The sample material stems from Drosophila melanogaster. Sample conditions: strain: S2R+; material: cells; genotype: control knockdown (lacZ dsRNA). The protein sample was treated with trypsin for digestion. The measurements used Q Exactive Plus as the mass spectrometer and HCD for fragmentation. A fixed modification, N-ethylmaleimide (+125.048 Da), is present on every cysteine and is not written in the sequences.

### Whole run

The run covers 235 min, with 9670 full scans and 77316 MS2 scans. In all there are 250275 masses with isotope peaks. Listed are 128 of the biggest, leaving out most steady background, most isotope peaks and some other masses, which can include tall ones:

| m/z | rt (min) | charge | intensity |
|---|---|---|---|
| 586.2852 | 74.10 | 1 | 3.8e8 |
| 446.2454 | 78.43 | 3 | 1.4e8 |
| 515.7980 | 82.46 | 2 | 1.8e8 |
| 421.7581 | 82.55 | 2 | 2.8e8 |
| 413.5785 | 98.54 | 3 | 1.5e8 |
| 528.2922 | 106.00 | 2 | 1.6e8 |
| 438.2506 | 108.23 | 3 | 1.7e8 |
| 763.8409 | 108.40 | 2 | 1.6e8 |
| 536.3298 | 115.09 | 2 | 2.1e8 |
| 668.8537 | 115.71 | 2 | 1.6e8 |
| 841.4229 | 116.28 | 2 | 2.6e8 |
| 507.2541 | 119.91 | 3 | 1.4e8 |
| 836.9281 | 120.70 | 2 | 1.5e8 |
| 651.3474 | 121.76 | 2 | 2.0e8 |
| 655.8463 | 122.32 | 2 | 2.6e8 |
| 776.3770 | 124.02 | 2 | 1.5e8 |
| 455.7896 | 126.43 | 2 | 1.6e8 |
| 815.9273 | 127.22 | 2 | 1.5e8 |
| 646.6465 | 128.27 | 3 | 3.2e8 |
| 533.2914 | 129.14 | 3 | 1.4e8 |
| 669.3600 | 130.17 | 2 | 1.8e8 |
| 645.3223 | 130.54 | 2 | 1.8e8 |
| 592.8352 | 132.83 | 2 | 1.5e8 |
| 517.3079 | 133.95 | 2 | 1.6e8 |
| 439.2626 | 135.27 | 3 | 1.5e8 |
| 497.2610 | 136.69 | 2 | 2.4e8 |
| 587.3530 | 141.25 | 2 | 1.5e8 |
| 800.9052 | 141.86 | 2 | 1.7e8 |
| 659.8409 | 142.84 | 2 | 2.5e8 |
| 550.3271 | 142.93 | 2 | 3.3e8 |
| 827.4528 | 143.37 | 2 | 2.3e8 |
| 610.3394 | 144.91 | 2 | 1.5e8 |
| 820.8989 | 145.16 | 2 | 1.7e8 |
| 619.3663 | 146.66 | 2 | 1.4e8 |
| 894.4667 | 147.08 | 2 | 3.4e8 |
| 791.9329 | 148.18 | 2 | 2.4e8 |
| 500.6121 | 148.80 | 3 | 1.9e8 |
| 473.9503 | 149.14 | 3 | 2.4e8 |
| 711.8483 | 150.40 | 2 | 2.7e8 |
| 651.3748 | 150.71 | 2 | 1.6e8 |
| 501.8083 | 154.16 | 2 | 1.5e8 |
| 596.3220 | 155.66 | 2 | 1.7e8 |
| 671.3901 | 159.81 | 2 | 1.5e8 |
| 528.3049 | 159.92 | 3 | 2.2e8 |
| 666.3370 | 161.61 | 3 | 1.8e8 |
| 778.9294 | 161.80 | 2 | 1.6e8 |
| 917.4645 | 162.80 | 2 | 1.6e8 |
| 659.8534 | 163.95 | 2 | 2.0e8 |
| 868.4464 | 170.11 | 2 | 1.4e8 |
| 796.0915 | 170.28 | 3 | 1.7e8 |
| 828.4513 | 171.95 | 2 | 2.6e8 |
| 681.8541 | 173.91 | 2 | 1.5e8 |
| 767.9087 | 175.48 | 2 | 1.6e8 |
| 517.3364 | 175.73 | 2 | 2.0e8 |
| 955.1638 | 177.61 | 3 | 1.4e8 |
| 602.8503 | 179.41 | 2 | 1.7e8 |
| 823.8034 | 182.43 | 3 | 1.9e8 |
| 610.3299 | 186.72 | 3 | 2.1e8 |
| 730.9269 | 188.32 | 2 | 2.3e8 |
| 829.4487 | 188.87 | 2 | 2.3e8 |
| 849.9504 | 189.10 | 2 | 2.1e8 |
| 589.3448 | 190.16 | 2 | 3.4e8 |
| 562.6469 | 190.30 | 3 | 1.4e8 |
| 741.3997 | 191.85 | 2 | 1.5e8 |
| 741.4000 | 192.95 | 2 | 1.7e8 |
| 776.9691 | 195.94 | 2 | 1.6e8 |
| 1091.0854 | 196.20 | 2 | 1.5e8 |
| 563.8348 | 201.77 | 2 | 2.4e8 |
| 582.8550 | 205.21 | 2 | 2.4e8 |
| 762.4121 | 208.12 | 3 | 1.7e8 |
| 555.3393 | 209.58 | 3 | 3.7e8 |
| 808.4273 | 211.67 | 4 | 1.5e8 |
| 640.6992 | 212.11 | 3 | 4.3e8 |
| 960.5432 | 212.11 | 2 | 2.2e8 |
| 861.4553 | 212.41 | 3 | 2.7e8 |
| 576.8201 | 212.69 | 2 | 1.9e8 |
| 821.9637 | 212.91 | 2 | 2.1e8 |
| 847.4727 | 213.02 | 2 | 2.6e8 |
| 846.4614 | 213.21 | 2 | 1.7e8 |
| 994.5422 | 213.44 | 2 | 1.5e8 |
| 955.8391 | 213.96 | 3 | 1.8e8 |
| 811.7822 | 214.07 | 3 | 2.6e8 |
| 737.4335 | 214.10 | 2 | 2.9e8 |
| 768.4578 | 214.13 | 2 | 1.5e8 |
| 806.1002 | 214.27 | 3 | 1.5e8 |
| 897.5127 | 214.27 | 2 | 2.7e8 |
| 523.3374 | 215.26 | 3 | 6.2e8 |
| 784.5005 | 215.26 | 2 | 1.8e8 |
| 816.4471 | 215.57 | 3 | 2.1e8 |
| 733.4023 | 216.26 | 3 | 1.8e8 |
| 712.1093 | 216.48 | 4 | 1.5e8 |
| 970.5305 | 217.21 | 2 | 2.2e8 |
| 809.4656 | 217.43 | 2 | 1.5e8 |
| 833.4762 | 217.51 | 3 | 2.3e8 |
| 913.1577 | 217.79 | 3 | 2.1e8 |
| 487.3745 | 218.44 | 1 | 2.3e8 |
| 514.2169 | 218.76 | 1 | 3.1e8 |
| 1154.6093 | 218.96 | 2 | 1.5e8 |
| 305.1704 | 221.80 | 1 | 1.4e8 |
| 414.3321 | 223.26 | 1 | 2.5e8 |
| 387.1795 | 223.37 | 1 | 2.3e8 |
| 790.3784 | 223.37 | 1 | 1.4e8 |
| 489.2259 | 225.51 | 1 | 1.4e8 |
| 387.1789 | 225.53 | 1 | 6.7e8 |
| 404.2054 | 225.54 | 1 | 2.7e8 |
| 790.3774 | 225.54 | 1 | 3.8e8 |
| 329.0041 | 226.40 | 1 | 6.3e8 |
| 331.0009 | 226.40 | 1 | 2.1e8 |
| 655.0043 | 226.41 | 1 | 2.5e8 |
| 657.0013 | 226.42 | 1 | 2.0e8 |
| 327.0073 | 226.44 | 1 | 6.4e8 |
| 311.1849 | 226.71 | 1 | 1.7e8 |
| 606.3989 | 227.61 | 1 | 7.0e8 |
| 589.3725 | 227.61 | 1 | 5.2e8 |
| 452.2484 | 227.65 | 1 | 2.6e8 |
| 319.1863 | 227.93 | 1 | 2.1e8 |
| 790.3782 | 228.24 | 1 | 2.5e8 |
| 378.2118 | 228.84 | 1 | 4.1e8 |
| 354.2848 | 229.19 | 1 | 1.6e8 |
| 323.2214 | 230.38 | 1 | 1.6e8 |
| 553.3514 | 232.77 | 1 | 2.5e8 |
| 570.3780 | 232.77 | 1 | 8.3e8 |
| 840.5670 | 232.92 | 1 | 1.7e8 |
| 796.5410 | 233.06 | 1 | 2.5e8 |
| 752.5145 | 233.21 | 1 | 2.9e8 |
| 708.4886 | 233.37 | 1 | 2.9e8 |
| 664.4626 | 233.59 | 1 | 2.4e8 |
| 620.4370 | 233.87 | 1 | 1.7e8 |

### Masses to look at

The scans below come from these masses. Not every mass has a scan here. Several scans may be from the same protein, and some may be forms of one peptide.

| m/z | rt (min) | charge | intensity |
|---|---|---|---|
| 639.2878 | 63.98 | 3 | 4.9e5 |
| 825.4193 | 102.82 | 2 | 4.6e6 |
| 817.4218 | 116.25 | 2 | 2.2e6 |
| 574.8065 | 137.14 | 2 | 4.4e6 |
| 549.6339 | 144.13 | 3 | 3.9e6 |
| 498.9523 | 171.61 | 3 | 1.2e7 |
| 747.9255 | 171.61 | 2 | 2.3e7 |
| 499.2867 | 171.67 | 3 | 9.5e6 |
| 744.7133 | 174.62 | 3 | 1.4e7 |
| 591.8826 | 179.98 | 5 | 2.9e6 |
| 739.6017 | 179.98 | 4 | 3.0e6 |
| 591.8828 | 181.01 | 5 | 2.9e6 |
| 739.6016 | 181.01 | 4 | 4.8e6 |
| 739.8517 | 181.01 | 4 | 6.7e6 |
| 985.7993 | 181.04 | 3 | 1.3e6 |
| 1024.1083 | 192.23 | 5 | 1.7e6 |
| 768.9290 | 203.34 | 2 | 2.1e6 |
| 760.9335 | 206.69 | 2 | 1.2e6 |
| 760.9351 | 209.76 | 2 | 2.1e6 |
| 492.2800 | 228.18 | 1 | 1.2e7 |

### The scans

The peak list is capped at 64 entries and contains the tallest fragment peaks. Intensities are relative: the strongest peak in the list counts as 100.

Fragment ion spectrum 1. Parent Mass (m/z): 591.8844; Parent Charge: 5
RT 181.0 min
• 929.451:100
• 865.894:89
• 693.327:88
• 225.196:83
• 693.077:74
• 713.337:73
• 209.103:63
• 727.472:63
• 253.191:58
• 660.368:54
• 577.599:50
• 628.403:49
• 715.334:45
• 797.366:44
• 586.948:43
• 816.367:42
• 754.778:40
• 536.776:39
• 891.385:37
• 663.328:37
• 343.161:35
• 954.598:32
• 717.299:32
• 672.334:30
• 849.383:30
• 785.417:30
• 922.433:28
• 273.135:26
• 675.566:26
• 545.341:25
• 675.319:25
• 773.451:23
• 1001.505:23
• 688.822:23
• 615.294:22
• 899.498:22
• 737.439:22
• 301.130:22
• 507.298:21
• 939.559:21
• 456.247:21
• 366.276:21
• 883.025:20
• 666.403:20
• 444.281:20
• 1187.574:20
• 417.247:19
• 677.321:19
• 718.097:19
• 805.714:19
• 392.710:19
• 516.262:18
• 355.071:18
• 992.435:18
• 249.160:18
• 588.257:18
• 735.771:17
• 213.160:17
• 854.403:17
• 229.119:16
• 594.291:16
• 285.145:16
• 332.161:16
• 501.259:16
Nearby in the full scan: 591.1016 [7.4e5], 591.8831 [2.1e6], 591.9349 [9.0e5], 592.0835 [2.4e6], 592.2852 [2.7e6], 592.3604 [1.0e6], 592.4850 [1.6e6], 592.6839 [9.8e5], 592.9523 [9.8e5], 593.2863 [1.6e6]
Proposed peptide: SVAHFNGVNWIHDYQDACIDKLER
Est. probability: 99%
Protein: NAD(+) hydrolase sarm1 (Sarm, Q6IDD9)
Fragment annotation: 417.25 = y3, 501.26 = y7++, 536.78 = y8++, 545.34 = y4, 577.60 = y13+++, 594.29 = y9++, 615.29 = y14+++, 660.37 = y5, 677.32 = y15+++, 713.34 = b7, 715.33 = y16+++, 773.45 = y6, 797.37 = y12++, 854.40 = y20+++, 865.89 = y13++, 922.43 = y14++, 1001.51 = y7, 1187.57 = y9
Further peaks fit a co-eluting peptide: DINLVAISPLK, charge 2, m/z 591.86; its peaks: 229.12 = b2, 343.16 = b3, 444.28 = y4, 456.25 = b4, 628.40 = y6, 727.47 = y7, 954.60 = y9

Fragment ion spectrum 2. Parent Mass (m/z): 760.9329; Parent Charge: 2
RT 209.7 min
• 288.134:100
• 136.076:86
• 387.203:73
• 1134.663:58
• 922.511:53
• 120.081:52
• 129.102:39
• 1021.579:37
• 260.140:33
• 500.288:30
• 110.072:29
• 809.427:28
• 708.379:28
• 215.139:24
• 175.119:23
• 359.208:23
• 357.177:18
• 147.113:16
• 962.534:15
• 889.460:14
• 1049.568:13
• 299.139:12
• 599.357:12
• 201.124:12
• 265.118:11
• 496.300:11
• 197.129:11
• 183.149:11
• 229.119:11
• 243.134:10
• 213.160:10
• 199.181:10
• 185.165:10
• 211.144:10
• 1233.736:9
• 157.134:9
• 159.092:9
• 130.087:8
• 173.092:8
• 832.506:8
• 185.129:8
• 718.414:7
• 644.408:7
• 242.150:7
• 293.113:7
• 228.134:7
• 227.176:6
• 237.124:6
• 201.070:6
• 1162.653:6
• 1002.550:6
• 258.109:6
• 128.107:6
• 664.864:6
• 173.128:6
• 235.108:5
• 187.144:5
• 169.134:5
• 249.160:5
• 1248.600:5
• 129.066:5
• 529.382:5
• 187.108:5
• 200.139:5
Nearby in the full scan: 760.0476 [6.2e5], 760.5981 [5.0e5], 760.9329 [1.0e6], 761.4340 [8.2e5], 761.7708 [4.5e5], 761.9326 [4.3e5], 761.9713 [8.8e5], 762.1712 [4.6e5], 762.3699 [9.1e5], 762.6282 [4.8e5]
Proposed peptide: (+26)-NFVLVLTPDALHR
Est. probability: 85%
Protein: NAD(+) hydrolase sarm1 (Sarm, Q6IDD9)
Fragment annotation: 110.07 = imm H, 120.08 = imm F, 157.13 = int(AL-CO), 175.12 = y1, 185.13 = int(AL), 185.17 = int(VL-CO), 187.14 = int(LT-CO), 197.13 = int(LT-H2O), 213.16 = int(VL), 215.14 = int(LT), 260.14 = a2, 288.13 = b2, 359.21 = a3, 387.20 = b3, 496.30 = y4, 500.29 = b4, 599.36 = b5, 708.38 = y6, 809.43 = y7, 922.51 = y8, 1021.58 = y9, 1134.66 = y10, 1233.74 = y11

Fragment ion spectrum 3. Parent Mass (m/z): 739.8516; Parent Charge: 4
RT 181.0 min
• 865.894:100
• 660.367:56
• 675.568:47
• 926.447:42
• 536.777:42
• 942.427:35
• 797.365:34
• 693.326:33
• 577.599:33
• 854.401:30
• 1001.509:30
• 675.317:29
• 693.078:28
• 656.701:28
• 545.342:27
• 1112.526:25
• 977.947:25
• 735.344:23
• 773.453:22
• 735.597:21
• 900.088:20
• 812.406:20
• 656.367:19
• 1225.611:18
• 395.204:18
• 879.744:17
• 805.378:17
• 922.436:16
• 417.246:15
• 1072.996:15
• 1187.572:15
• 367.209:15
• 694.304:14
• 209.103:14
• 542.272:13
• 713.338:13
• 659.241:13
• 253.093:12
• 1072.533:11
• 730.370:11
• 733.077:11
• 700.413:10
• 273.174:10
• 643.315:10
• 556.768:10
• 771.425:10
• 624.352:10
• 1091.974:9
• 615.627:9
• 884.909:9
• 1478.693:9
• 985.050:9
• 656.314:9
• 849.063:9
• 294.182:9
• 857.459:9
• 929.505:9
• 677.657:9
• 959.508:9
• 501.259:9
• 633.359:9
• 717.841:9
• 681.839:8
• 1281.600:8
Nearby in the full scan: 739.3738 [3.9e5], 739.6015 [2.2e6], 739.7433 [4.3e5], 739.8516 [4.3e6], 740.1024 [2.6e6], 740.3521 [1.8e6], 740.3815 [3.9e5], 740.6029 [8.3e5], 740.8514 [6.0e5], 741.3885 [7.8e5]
Proposed peptide: SVAHFNGVNWIHDYQDACIDKLER picked at isotope +1
Est. probability: 99%
Protein: NAD(+) hydrolase sarm1 (Sarm, Q6IDD9)
Fragment annotation: 209.10 = int(AH), 253.09 = int(HD), 273.17 = y4++, 367.21 = a4, 395.20 = b4, 417.25 = y3, 501.26 = y7++, 536.78 = y8++, 542.27 = b5, 545.34 = y4, 556.77 = b10++, 577.60 = y13+++, 656.31 = b6, 660.37 = y5, 675.32 = y21++++, 675.57 = y21++++ isotope, 681.84 = b12++, 693.08 = y22++++, 693.33 = y22++++ isotope, 713.34 = b7, 717.84 = y23++++, 735.34 = precursor-NH3++++, 735.60 = precursor-NH3++++ isotope, 773.45 = y6, 797.37 = y12++, 805.38 = y19+++, 812.41 = b8, 854.40 = y20+++, 865.89 = y13++, 884.91 = b15++, 900.09 = y21+++, 922.44 = y14++, 926.45 = b9, 942.43 = b16++, 977.95 = b17++, 1001.51 = y7, 1091.97 = b18++, 1112.53 = b10, 1187.57 = y9, 1225.61 = b11, 1478.69 = y11

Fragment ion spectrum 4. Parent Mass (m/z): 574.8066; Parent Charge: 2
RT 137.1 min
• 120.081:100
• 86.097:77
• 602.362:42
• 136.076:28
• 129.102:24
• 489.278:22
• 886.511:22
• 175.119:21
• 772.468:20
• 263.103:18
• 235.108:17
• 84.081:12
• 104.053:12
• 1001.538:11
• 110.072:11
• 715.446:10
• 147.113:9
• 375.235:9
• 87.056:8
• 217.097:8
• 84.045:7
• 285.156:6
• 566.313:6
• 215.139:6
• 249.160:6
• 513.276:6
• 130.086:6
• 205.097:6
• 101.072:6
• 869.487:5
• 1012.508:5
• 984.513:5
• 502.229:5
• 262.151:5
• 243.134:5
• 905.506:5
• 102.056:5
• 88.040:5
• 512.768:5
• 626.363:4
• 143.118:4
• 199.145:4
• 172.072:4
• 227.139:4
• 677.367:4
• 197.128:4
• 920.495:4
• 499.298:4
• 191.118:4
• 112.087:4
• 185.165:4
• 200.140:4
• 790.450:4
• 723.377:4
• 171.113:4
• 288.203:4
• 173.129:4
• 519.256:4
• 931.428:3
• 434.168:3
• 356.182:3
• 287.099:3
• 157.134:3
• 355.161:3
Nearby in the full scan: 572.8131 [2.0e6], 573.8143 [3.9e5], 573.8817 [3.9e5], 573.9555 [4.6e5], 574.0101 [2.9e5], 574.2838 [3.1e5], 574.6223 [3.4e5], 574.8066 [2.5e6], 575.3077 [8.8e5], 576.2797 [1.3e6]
Proposed peptide: FDNGLLNSIR
Est. probability: 99%
Protein: NAD(+) hydrolase sarm1 (Sarm, Q6IDD9)
Fragment annotation: 86.10 = imm L/I, 87.06 = imm N, 88.04 = imm D, 112.09 = imm R-NH3, 120.08 = imm F, 143.12 = int(GL-CO), 171.11 = int(GL), 172.07 = int(NG), 175.12 = y1, 235.11 = a2, 263.10 = b2, 285.16 = int(NGL), 287.10 = int(DNG), 288.20 = y2, 375.24 = y3, 434.17 = b4, 489.28 = y4, 602.36 = y5, 715.45 = y6, 772.47 = y7, 869.49 = y8-NH3, 886.51 = y8, 984.51 = y9-NH3, 1001.54 = y9

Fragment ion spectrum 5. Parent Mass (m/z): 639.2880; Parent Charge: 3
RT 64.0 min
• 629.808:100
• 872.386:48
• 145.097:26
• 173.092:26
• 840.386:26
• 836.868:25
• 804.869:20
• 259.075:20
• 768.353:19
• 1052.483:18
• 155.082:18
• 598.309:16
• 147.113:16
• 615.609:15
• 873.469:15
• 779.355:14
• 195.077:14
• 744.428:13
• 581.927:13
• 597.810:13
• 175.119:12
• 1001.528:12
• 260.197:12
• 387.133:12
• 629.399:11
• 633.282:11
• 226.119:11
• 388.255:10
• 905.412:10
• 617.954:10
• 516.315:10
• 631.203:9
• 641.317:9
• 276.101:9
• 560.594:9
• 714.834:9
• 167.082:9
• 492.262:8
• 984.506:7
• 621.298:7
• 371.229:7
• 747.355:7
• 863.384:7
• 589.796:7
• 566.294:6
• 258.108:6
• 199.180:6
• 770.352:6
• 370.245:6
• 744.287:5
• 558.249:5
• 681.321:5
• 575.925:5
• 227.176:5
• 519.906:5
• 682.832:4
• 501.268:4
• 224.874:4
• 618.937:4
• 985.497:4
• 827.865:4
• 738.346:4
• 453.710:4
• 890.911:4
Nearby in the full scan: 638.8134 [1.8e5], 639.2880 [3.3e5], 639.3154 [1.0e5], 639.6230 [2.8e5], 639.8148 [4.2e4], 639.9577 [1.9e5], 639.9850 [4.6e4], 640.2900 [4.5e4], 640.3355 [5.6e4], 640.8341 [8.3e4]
Proposed peptide: ATADEM(ox)TKFHSDEYVR
Est. probability: 99%
Protein: Histone deacetylase HDAC1 (HDAC1, Q94517)
Fragment annotation: 145.10 = a2, 155.08 = b2-H2O, 173.09 = b2, 175.12 = y1, 226.12 = b3-H2O, 558.25 = y13+++, 566.29 = y4, 581.93 = y14+++, 615.61 = y15+++, 617.95 = precursor-CH4SO+++, 633.28 = precursor-H2O+++, 641.32 = y10++, 681.32 = y5, 682.83 = y11-CH4SO++, 714.83 = y11++, 747.36 = y12-CH4SO++, 768.35 = y6, 770.35 = y12-H2O++, 779.36 = y12++, 804.87 = y13-CH4SO++, 827.87 = y13-H2O++, 836.87 = y13++, 840.39 = y14-CH4SO++, 863.38 = y14-H2O++, 872.39 = y14++, 905.41 = y7, 1052.48 = y8
Further peaks fit a co-eluting peptide: QM(ox)QEDLQQLK, charge 2, m/z 638.81; its peaks: 147.11 = y1, 260.20 = y2, 276.10 = b2, 388.26 = y3, 516.32 = y4, 629.40 = y5, 744.43 = y6, 873.47 = y7, 1001.53 = y8

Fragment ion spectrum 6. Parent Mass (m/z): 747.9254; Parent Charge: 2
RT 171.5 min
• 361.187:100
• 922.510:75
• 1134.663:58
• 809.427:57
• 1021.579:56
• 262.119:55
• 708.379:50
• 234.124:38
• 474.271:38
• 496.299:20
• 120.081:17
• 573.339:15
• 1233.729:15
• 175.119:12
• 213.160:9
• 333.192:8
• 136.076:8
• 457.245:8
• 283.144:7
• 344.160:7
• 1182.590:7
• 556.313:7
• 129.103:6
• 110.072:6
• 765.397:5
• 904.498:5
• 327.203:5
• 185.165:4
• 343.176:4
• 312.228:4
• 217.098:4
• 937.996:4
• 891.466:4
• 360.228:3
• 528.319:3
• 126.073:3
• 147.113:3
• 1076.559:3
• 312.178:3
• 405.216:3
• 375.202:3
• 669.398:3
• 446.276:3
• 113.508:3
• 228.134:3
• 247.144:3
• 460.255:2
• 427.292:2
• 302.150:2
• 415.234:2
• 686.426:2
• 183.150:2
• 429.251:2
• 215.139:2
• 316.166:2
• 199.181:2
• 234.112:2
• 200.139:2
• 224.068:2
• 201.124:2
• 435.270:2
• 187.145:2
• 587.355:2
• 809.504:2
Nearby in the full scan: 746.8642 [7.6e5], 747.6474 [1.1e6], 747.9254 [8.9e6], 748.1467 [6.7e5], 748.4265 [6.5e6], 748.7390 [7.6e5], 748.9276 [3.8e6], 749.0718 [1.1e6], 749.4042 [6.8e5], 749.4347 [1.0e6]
Relative to scan 2, the neutral mass is about 26.02 Da lighter. The peaks in common include that scan's y1, y4, y6, y7, y8, y9, y10 and y11. Shifted by that mass: that scan's b2 to 262.12, b3 to 361.19, b4 to 474.27, b5 to 573.34.
Proposed peptide: NFVLVLTPDALHR
Est. probability: 99%
Protein: NAD(+) hydrolase sarm1 (Sarm, Q6IDD9)
Fragment annotation: 110.07 = imm H, 120.08 = imm F, 175.12 = y1, 185.17 = int(VL-CO), 187.15 = int(LT-CO), 213.16 = int(VL), 215.14 = int(LT), 234.12 = a2, 247.14 = int(FV), 262.12 = b2, 312.18 = y2, 312.23 = int(VLV), 333.19 = a3, 343.18 = b3-H2O, 344.16 = b3-NH3, 360.23 = int(FVL), 361.19 = b3, 405.22 = y7++, 427.29 = int(LVLT), 446.28 = a4, 457.25 = b4-NH3, 474.27 = b4, 496.30 = y4, 556.31 = b5-NH3, 573.34 = b5, 669.40 = b6-NH3, 686.43 = b6, 708.38 = y6, 809.43 = y7, 904.50 = y8-H2O, 922.51 = y8, 1021.58 = y9, 1134.66 = y10, 1233.73 = y11

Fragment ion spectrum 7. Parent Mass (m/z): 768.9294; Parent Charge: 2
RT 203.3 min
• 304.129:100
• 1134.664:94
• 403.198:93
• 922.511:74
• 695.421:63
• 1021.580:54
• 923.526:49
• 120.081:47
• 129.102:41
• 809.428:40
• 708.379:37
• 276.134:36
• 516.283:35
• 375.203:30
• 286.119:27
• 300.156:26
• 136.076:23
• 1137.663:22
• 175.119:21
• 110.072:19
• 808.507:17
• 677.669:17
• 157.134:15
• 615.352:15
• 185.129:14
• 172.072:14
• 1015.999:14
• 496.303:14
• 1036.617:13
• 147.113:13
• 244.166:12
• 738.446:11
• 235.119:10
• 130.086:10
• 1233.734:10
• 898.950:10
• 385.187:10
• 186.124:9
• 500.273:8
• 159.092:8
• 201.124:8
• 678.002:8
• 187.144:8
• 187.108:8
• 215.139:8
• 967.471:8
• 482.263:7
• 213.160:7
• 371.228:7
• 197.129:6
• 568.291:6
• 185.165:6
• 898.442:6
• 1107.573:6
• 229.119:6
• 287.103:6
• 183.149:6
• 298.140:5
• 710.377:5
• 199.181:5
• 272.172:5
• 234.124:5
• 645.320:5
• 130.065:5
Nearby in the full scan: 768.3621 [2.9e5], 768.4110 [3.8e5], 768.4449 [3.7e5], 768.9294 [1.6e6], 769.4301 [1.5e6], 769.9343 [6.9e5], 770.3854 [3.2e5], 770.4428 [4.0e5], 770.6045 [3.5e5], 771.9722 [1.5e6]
Relative to scan 6, this peptide measures about 42.01 Da heavier. Recurring here: scan 6's y1, y4, y6, y7, y8, y9, y10 and y11. Moved by the same mass: scan 6's b2 to 304.13, b3 to 403.20, b4 to 516.28, b5 to 615.35.
Proposed peptide: (ac)-NFVLVLTPDALHR
Est. probability: 50%
Protein: NAD(+) hydrolase sarm1 (Sarm, Q6IDD9), if the peptide is right
Fragment annotation: 110.07 = imm H, 120.08 = imm F, 157.13 = int(AL-CO), 175.12 = y1, 185.13 = int(AL), 185.17 = int(VL-CO), 187.14 = int(LT-CO), 197.13 = int(LT-H2O), 213.16 = int(VL), 215.14 = int(LT), 276.13 = a2, 286.12 = b2-H2O, 287.10 = b2-NH3, 300.16 = int(DAL), 304.13 = b2, 375.20 = a3, 385.19 = b3-H2O, 403.20 = b3, 496.30 = y4, 516.28 = b4, 615.35 = b5, 708.38 = y6, 809.43 = y7, 922.51 = y8, 1021.58 = y9, 1134.66 = y10, 1233.73 = y11

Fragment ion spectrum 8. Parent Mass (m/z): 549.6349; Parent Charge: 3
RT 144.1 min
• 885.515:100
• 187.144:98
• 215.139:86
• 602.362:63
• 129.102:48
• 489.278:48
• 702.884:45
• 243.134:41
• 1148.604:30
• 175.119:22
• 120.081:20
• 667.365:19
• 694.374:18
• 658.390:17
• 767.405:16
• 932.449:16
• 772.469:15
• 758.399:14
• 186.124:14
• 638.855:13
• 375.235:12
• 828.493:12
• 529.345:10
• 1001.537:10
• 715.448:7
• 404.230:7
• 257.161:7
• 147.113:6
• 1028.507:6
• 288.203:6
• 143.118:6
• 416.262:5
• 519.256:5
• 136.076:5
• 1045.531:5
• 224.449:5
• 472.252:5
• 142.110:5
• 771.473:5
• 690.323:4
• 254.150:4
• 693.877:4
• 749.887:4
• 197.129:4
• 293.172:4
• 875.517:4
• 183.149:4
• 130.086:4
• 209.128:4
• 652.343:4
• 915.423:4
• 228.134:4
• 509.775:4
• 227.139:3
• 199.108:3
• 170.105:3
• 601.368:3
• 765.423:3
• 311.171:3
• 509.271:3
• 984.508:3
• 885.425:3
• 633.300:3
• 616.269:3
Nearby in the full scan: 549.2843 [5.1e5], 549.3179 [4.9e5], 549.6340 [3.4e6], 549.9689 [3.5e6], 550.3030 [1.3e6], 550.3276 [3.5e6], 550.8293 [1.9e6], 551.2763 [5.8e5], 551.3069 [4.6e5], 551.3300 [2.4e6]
Against scan 4, this peptide measures about 498.28 Da heavier. Recurring here: scan 4's y1, y2, y3, y4, y5, y6, y7 and y9. Shifted by that mass: scan 4's b4 to 932.45 (b9 here).
Proposed peptide: LEAGKFDNGLLNSIR
Est. probability: 99%
Protein: NAD(+) hydrolase sarm1 (Sarm, Q6IDD9)
Fragment annotation: 120.08 = imm F, 175.12 = y1, 186.12 = int(GK), 215.14 = a2, 228.13 = int(LN), 243.13 = b2, 257.16 = int(AGK), 288.20 = y2, 293.17 = y5-NH3++, 375.24 = y3, 404.23 = int(AGKF), 472.25 = y4-NH3, 489.28 = y4, 602.36 = y5, 638.86 = y11++, 667.37 = y12++, 693.88 = y13-H2O++, 694.37 = y13-NH3++, 702.88 = y13++, 715.45 = y6, 758.40 = y14-H2O++, 767.41 = y14++, 772.47 = y7, 915.42 = b9-NH3, 932.45 = b9, 984.51 = y9-NH3, 1001.54 = y9, 1028.51 = b10-NH3, 1045.53 = b10, 1148.60 = y10
Further peaks fit a co-eluting peptide: TLGGLEIQLR, charge 2, m/z 550.33; its peaks: 416.26 = y3, 529.35 = y4, 658.39 = y5, 771.47 = y6, 828.49 = y7, 885.52 = y8

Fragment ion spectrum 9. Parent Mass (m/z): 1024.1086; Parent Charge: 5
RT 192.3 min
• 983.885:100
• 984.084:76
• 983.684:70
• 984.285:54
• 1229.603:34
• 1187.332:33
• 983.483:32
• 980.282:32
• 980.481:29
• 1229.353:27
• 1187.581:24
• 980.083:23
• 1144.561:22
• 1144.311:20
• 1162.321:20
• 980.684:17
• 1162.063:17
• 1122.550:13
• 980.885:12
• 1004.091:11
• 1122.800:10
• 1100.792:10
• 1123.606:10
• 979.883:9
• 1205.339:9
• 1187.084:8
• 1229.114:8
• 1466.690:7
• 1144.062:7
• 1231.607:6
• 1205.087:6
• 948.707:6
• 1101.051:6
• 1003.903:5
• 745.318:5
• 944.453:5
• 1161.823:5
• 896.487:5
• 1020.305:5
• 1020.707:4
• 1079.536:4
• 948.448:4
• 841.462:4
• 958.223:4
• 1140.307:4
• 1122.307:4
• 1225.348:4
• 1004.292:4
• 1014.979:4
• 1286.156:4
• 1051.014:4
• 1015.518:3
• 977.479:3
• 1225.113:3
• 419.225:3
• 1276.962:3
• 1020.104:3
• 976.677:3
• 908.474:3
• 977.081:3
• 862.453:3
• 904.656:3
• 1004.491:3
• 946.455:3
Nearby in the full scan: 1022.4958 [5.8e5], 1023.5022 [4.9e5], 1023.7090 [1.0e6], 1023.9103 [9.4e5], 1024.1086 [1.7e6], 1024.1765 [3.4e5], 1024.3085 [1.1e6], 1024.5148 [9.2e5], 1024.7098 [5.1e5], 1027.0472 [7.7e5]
Proposed peptide: unknown

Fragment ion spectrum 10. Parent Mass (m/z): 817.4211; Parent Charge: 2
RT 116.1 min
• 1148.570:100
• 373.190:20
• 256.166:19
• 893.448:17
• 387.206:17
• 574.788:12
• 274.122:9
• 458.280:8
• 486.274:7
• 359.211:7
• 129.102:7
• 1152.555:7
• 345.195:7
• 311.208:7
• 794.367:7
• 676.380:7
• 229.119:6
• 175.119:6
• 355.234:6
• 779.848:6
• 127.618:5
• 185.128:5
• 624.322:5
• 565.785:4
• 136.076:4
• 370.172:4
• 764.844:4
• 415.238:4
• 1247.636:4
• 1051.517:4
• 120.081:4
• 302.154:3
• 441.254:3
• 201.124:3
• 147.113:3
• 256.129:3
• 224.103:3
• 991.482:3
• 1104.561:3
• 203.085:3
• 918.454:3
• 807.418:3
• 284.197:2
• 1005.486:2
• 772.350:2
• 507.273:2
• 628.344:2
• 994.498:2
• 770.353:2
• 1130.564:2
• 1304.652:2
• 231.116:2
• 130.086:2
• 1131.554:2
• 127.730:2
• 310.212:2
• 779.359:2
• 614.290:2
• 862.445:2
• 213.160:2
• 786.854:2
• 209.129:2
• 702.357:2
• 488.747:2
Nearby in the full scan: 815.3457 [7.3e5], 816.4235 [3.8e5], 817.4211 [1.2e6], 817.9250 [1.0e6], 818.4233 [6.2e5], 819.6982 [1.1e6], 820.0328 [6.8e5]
Proposed peptide: IAAMVPGTPGSVSYQR
Est. probability: 99%
Protein: NAD(+) hydrolase sarm1 (Sarm, Q6IDD9)
Fragment annotation: 136.08 = imm Y, 175.12 = y1, 185.13 = b2, 203.09 = int(AM), 231.12 = int(MV), 256.13 = int(PGT), 256.17 = b3, 274.12 = int(AAM), 302.15 = int(AMV), 359.21 = a4, 373.19 = int(AAMV), 387.21 = b4, 458.28 = a5, 486.27 = b5, 488.75 = y9-H2O++, 565.79 = y11-H2O++, 574.79 = y11++, 624.32 = y12++, 893.45 = y8, 994.50 = y9, 1051.52 = y10, 1130.56 = y11-H2O, 1148.57 = y11, 1247.64 = y12

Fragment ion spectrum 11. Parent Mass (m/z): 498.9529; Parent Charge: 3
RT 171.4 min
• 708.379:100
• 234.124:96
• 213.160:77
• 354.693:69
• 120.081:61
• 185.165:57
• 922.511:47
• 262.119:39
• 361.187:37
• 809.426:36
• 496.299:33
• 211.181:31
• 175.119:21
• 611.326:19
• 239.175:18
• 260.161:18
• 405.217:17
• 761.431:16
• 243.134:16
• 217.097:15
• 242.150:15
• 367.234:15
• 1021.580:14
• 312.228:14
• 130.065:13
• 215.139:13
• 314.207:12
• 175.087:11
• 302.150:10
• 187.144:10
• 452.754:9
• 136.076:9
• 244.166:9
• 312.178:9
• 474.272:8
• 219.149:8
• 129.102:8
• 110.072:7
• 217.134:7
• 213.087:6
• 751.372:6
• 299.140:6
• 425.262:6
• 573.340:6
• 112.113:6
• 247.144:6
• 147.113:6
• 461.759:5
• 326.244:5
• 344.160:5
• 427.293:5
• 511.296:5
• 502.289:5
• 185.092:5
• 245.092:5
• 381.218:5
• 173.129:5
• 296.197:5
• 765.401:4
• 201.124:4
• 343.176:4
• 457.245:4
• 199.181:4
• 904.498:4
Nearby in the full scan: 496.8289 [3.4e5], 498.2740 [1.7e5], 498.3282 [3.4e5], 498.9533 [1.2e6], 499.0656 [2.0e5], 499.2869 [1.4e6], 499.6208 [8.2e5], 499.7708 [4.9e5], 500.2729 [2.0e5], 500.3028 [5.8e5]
Same neutral mass as scan 6, in a different charge state and at about the same time. The peaks in common include scan 6's y1, y2, y4, y6, y7, y7++, y8 and y9.
Proposed peptide: NFVLVLTPDALHR
Est. probability: 99%
Protein: NAD(+) hydrolase sarm1 (Sarm, Q6IDD9)
Fragment annotation: 110.07 = imm H, 120.08 = imm F, 175.12 = y1, 185.09 = int(PD-CO), 185.17 = int(VL-CO), 187.14 = int(LT-CO), 213.09 = int(PD), 213.16 = int(VL), 215.14 = int(LT), 219.15 = int(FV-CO), 234.12 = a2, 245.09 = b2-NH3, 247.14 = int(FV), 262.12 = b2, 296.20 = int(VLT-H2O), 312.18 = y2, 312.23 = int(VLV), 314.21 = int(VLT), 326.24 = int(LVL), 343.18 = b3-H2O, 344.16 = b3-NH3, 354.69 = y6++, 361.19 = b3, 405.22 = y7++, 425.26 = y3, 427.29 = int(LVLT), 452.75 = y8-H2O++, 457.25 = b4-NH3, 461.76 = y8++, 474.27 = b4, 496.30 = y4, 502.29 = y9-H2O++, 511.30 = y9++, 573.34 = b5, 611.33 = y5, 708.38 = y6, 809.43 = y7, 904.50 = y8-H2O, 922.51 = y8, 1021.58 = y9

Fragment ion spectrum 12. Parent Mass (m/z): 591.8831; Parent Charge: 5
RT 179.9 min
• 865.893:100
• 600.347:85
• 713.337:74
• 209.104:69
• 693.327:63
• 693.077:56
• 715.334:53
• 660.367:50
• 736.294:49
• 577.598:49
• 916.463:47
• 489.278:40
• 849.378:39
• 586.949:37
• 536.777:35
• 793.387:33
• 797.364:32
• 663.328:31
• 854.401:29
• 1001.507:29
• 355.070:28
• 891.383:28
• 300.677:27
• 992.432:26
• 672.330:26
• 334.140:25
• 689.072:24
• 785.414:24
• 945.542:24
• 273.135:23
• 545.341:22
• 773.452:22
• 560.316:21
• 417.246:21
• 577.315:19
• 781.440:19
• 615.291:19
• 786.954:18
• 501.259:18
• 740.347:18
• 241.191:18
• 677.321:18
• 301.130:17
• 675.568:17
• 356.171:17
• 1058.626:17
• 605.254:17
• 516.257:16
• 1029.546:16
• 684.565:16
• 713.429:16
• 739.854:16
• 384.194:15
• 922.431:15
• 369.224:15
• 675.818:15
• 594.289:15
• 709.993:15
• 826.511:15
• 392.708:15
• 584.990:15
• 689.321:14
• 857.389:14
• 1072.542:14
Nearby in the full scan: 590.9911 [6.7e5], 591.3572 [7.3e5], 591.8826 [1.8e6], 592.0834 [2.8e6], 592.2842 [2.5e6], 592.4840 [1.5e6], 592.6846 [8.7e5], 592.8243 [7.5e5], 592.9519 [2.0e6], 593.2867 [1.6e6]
The same precursor as scan 1. Shared peaks include scan 1's y12++, y13++, y13+++, y14++, y14+++, y15+++, y16+++ and y20+++.
Proposed peptide: SVAHFNGVNWIHDYQDACIDKLER
Est. probability: 99%
Protein: NAD(+) hydrolase sarm1 (Sarm, Q6IDD9)
Fragment annotation: 356.17 = int(AHF), 417.25 = y3, 501.26 = y7++, 536.78 = y8++, 545.34 = y4, 577.60 = y13+++, 594.29 = y9++, 615.29 = y14+++, 660.37 = y5, 677.32 = y15+++, 713.34 = b7, 715.33 = y16+++, 739.85 = y11++, 773.45 = y6, 797.36 = y12++, 854.40 = y20+++, 857.39 = y13-NH3++, 865.89 = y13++, 922.43 = y14++, 1001.51 = y7, 1072.54 = y8

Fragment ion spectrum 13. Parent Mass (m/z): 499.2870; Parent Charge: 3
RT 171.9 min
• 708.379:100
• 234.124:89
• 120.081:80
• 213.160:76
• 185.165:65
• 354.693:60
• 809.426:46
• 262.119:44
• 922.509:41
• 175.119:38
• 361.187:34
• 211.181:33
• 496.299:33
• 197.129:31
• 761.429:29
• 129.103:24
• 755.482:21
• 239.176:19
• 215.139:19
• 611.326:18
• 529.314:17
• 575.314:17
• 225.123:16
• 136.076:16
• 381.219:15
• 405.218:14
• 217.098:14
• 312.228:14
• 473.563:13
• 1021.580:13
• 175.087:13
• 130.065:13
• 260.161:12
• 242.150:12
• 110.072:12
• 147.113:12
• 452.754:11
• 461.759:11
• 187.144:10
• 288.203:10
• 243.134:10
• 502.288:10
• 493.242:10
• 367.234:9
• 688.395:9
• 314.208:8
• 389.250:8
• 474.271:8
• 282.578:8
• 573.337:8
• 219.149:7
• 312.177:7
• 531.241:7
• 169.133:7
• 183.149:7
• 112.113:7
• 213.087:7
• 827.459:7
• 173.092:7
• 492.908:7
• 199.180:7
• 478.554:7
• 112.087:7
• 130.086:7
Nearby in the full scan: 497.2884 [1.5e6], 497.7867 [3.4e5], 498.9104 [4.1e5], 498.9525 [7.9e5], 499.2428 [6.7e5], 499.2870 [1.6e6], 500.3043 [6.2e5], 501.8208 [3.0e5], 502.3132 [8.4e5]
Proposed peptide: NFVLVLTPDALHR picked at isotope +1
Est. probability: 99%
Protein: NAD(+) hydrolase sarm1 (Sarm, Q6IDD9)
Fragment annotation: 110.07 = imm H, 112.09 = imm R-NH3, 120.08 = imm F, 175.12 = y1, 185.17 = int(VL-CO), 187.14 = int(LT-CO), 197.13 = int(LT-H2O), 213.09 = int(PD), 213.16 = int(VL), 215.14 = int(LT), 234.12 = a2, 262.12 = b2, 312.18 = y2, 312.23 = int(VLV), 314.21 = int(VLT), 354.69 = y6++, 361.19 = b3, 405.22 = y7++, 452.75 = y8-H2O++, 461.76 = y8++, 474.27 = b4, 496.30 = y4, 502.29 = y9-H2O++, 573.34 = b5, 611.33 = y5, 708.38 = y6, 809.43 = y7, 922.51 = y8, 1021.58 = y9

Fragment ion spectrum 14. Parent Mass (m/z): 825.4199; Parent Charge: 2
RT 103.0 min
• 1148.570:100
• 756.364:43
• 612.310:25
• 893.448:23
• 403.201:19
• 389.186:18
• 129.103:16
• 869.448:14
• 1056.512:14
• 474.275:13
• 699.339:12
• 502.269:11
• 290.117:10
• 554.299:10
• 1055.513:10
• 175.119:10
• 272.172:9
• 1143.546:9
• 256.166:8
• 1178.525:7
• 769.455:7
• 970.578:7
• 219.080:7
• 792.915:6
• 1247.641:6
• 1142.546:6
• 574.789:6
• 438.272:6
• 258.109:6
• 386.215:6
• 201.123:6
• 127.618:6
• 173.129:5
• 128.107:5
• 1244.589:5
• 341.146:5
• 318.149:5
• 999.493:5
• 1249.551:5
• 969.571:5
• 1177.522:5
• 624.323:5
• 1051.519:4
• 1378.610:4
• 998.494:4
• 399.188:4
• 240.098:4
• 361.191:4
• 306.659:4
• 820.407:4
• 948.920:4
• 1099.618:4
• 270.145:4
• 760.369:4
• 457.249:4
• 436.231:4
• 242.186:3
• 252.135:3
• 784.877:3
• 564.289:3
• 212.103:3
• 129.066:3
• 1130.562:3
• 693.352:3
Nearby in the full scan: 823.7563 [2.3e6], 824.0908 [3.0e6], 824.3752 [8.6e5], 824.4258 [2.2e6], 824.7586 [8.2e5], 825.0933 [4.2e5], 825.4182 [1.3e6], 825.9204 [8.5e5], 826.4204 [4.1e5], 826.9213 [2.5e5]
Relative to scan 10, the neutral mass is about 16.00 Da heavier. Recurring here: scan 10's b3, y1, y8, y10, y11, y11++, y12 and y12++. Shifted by that mass: that scan's b4 to 403.20, b5 to 502.27.
Proposed peptide: IAAM(ox)VPGTPGSVSYQR
Est. probability: 90%
Protein: NAD(+) hydrolase sarm1 (Sarm, Q6IDD9)
Fragment annotation: 175.12 = y1, 256.17 = b3, 290.12 = int(AAM(ox)), 318.15 = int(AM(ox)V), 389.19 = int(AAM(ox)V), 403.20 = b4, 438.27 = b5-CH4SO, 474.28 = a5, 502.27 = b5, 574.79 = y11++, 624.32 = y12++, 760.37 = y15-NH3++, 893.45 = y8, 998.49 = b11, 999.49 = b11 isotope, 1051.52 = y10, 1130.56 = y11-H2O, 1148.57 = y11, 1247.64 = y12

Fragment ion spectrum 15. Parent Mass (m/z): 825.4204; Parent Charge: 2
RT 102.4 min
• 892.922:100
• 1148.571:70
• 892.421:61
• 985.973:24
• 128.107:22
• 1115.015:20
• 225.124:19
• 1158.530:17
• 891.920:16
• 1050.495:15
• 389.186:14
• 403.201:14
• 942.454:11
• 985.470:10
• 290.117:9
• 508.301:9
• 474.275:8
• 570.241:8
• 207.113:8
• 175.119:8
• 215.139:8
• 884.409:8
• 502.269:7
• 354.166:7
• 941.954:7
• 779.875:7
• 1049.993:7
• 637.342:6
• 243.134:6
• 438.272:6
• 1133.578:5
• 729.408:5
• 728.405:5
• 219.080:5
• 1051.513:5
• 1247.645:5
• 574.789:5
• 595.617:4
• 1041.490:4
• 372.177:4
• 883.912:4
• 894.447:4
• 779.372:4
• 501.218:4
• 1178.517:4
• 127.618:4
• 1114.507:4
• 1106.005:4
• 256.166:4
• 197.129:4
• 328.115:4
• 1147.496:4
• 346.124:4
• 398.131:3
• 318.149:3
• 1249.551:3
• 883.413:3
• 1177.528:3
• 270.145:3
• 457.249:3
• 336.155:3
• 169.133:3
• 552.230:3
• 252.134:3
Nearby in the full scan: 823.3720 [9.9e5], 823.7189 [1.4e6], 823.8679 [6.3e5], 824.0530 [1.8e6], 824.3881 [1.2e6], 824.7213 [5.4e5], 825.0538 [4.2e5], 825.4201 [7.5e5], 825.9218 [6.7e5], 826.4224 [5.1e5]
Same precursor as scan 14. Shared peaks include that scan's b3, b4, b5, y1, y10, y11, y11++ and y12.
Proposed peptide: IAAM(ox)VPGTPGSVSYQR
Est. probability: 90%
Protein: NAD(+) hydrolase sarm1 (Sarm, Q6IDD9)
Fragment annotation: 175.12 = y1, 256.17 = b3, 403.20 = b4, 438.27 = b5-CH4SO, 474.28 = a5, 502.27 = b5, 574.79 = y11++, 779.37 = y7-NH3, 1051.51 = y10, 1148.57 = y11, 1247.65 = y12

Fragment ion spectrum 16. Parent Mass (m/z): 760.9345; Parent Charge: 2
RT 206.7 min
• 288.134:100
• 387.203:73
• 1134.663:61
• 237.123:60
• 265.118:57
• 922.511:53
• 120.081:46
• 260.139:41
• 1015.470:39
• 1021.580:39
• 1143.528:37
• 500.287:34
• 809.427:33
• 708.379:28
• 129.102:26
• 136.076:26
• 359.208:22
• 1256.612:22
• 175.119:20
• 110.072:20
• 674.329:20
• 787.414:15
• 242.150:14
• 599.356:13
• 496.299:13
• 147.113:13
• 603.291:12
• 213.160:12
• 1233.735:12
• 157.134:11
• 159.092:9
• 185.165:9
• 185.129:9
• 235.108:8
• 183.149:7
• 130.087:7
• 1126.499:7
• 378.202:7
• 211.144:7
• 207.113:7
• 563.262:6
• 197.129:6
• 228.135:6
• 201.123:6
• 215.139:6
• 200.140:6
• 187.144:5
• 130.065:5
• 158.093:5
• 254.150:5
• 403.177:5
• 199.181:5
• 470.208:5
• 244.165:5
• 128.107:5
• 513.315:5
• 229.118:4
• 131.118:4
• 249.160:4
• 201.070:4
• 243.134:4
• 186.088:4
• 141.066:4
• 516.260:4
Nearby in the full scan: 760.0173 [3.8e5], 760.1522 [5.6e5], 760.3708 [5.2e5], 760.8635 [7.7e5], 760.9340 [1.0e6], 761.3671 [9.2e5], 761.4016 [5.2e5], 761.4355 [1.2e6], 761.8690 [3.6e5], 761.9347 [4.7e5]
Same precursor as scan 2, but 3 min earlier. Shared peaks include scan 2's y1, y4, y6, y7, y8, y9, y10 and y11.
Proposed peptide: (+26)-NFVLVLTPDALHR
Est. probability: 90%
Protein: NAD(+) hydrolase sarm1 (Sarm, Q6IDD9)
Fragment annotation: 110.07 = imm H, 120.08 = imm F, 141.07 = b1, 157.13 = int(AL-CO), 158.09 = y1-NH3, 175.12 = y1, 185.13 = int(AL), 185.17 = int(VL-CO), 187.14 = int(LT-CO), 197.13 = int(LT-H2O), 213.16 = int(VL), 215.14 = int(LT), 260.14 = a2, 288.13 = b2, 359.21 = a3, 387.20 = b3, 496.30 = y4, 500.29 = b4, 599.36 = b5, 708.38 = y6, 809.43 = y7, 922.51 = y8, 1021.58 = y9, 1134.66 = y10, 1233.74 = y11

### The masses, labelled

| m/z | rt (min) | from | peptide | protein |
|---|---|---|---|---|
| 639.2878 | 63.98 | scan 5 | ATADEM(ox)TKFHSDEYVR | HDAC1 |
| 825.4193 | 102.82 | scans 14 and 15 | IAAM(ox)VPGTPGSVSYQR | Sarm |
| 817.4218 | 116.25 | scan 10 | IAAMVPGTPGSVSYQR | Sarm |
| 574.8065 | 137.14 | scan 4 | FDNGLLNSIR | Sarm |
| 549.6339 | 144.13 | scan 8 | LEAGKFDNGLLNSIR | Sarm |
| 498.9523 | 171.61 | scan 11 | NFVLVLTPDALHR | Sarm |
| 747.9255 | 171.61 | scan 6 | NFVLVLTPDALHR | Sarm |
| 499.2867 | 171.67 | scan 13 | NFVLVLTPDALHR picked at isotope +1 | Sarm |
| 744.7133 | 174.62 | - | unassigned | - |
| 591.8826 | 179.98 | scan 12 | SVAHFNGVNWIHDYQDACIDKLER | Sarm |
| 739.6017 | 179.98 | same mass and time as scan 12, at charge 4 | SVAHFNGVNWIHDYQDACIDKLER | Sarm |
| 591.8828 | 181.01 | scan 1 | SVAHFNGVNWIHDYQDACIDKLER | Sarm |
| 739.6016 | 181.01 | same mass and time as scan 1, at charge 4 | SVAHFNGVNWIHDYQDACIDKLER | Sarm |
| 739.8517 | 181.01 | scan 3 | SVAHFNGVNWIHDYQDACIDKLER picked at isotope +1 | Sarm |
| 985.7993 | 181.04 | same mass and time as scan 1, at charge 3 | SVAHFNGVNWIHDYQDACIDKLER | Sarm |
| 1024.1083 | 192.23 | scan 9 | unassigned | - |
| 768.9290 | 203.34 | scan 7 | (ac)-NFVLVLTPDALHR (uncertain) | Sarm, if the peptide is right |
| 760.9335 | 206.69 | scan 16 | (+26)-NFVLVLTPDALHR | Sarm |
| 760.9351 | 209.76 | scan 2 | (+26)-NFVLVLTPDALHR | Sarm |
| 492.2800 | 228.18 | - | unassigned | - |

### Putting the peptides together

- Scans 1, 2, 3, 4, 6, 8, 10, 11, 12, 13, 14, 15 and 16: 5 peptides of NAD(+) hydrolase sarm1 (Sarm, Q6IDD9). These scans cover residues 875-889, 893-905, 952-975 and 986-1001 of its 1360 residues. Scan 7 may belong here too.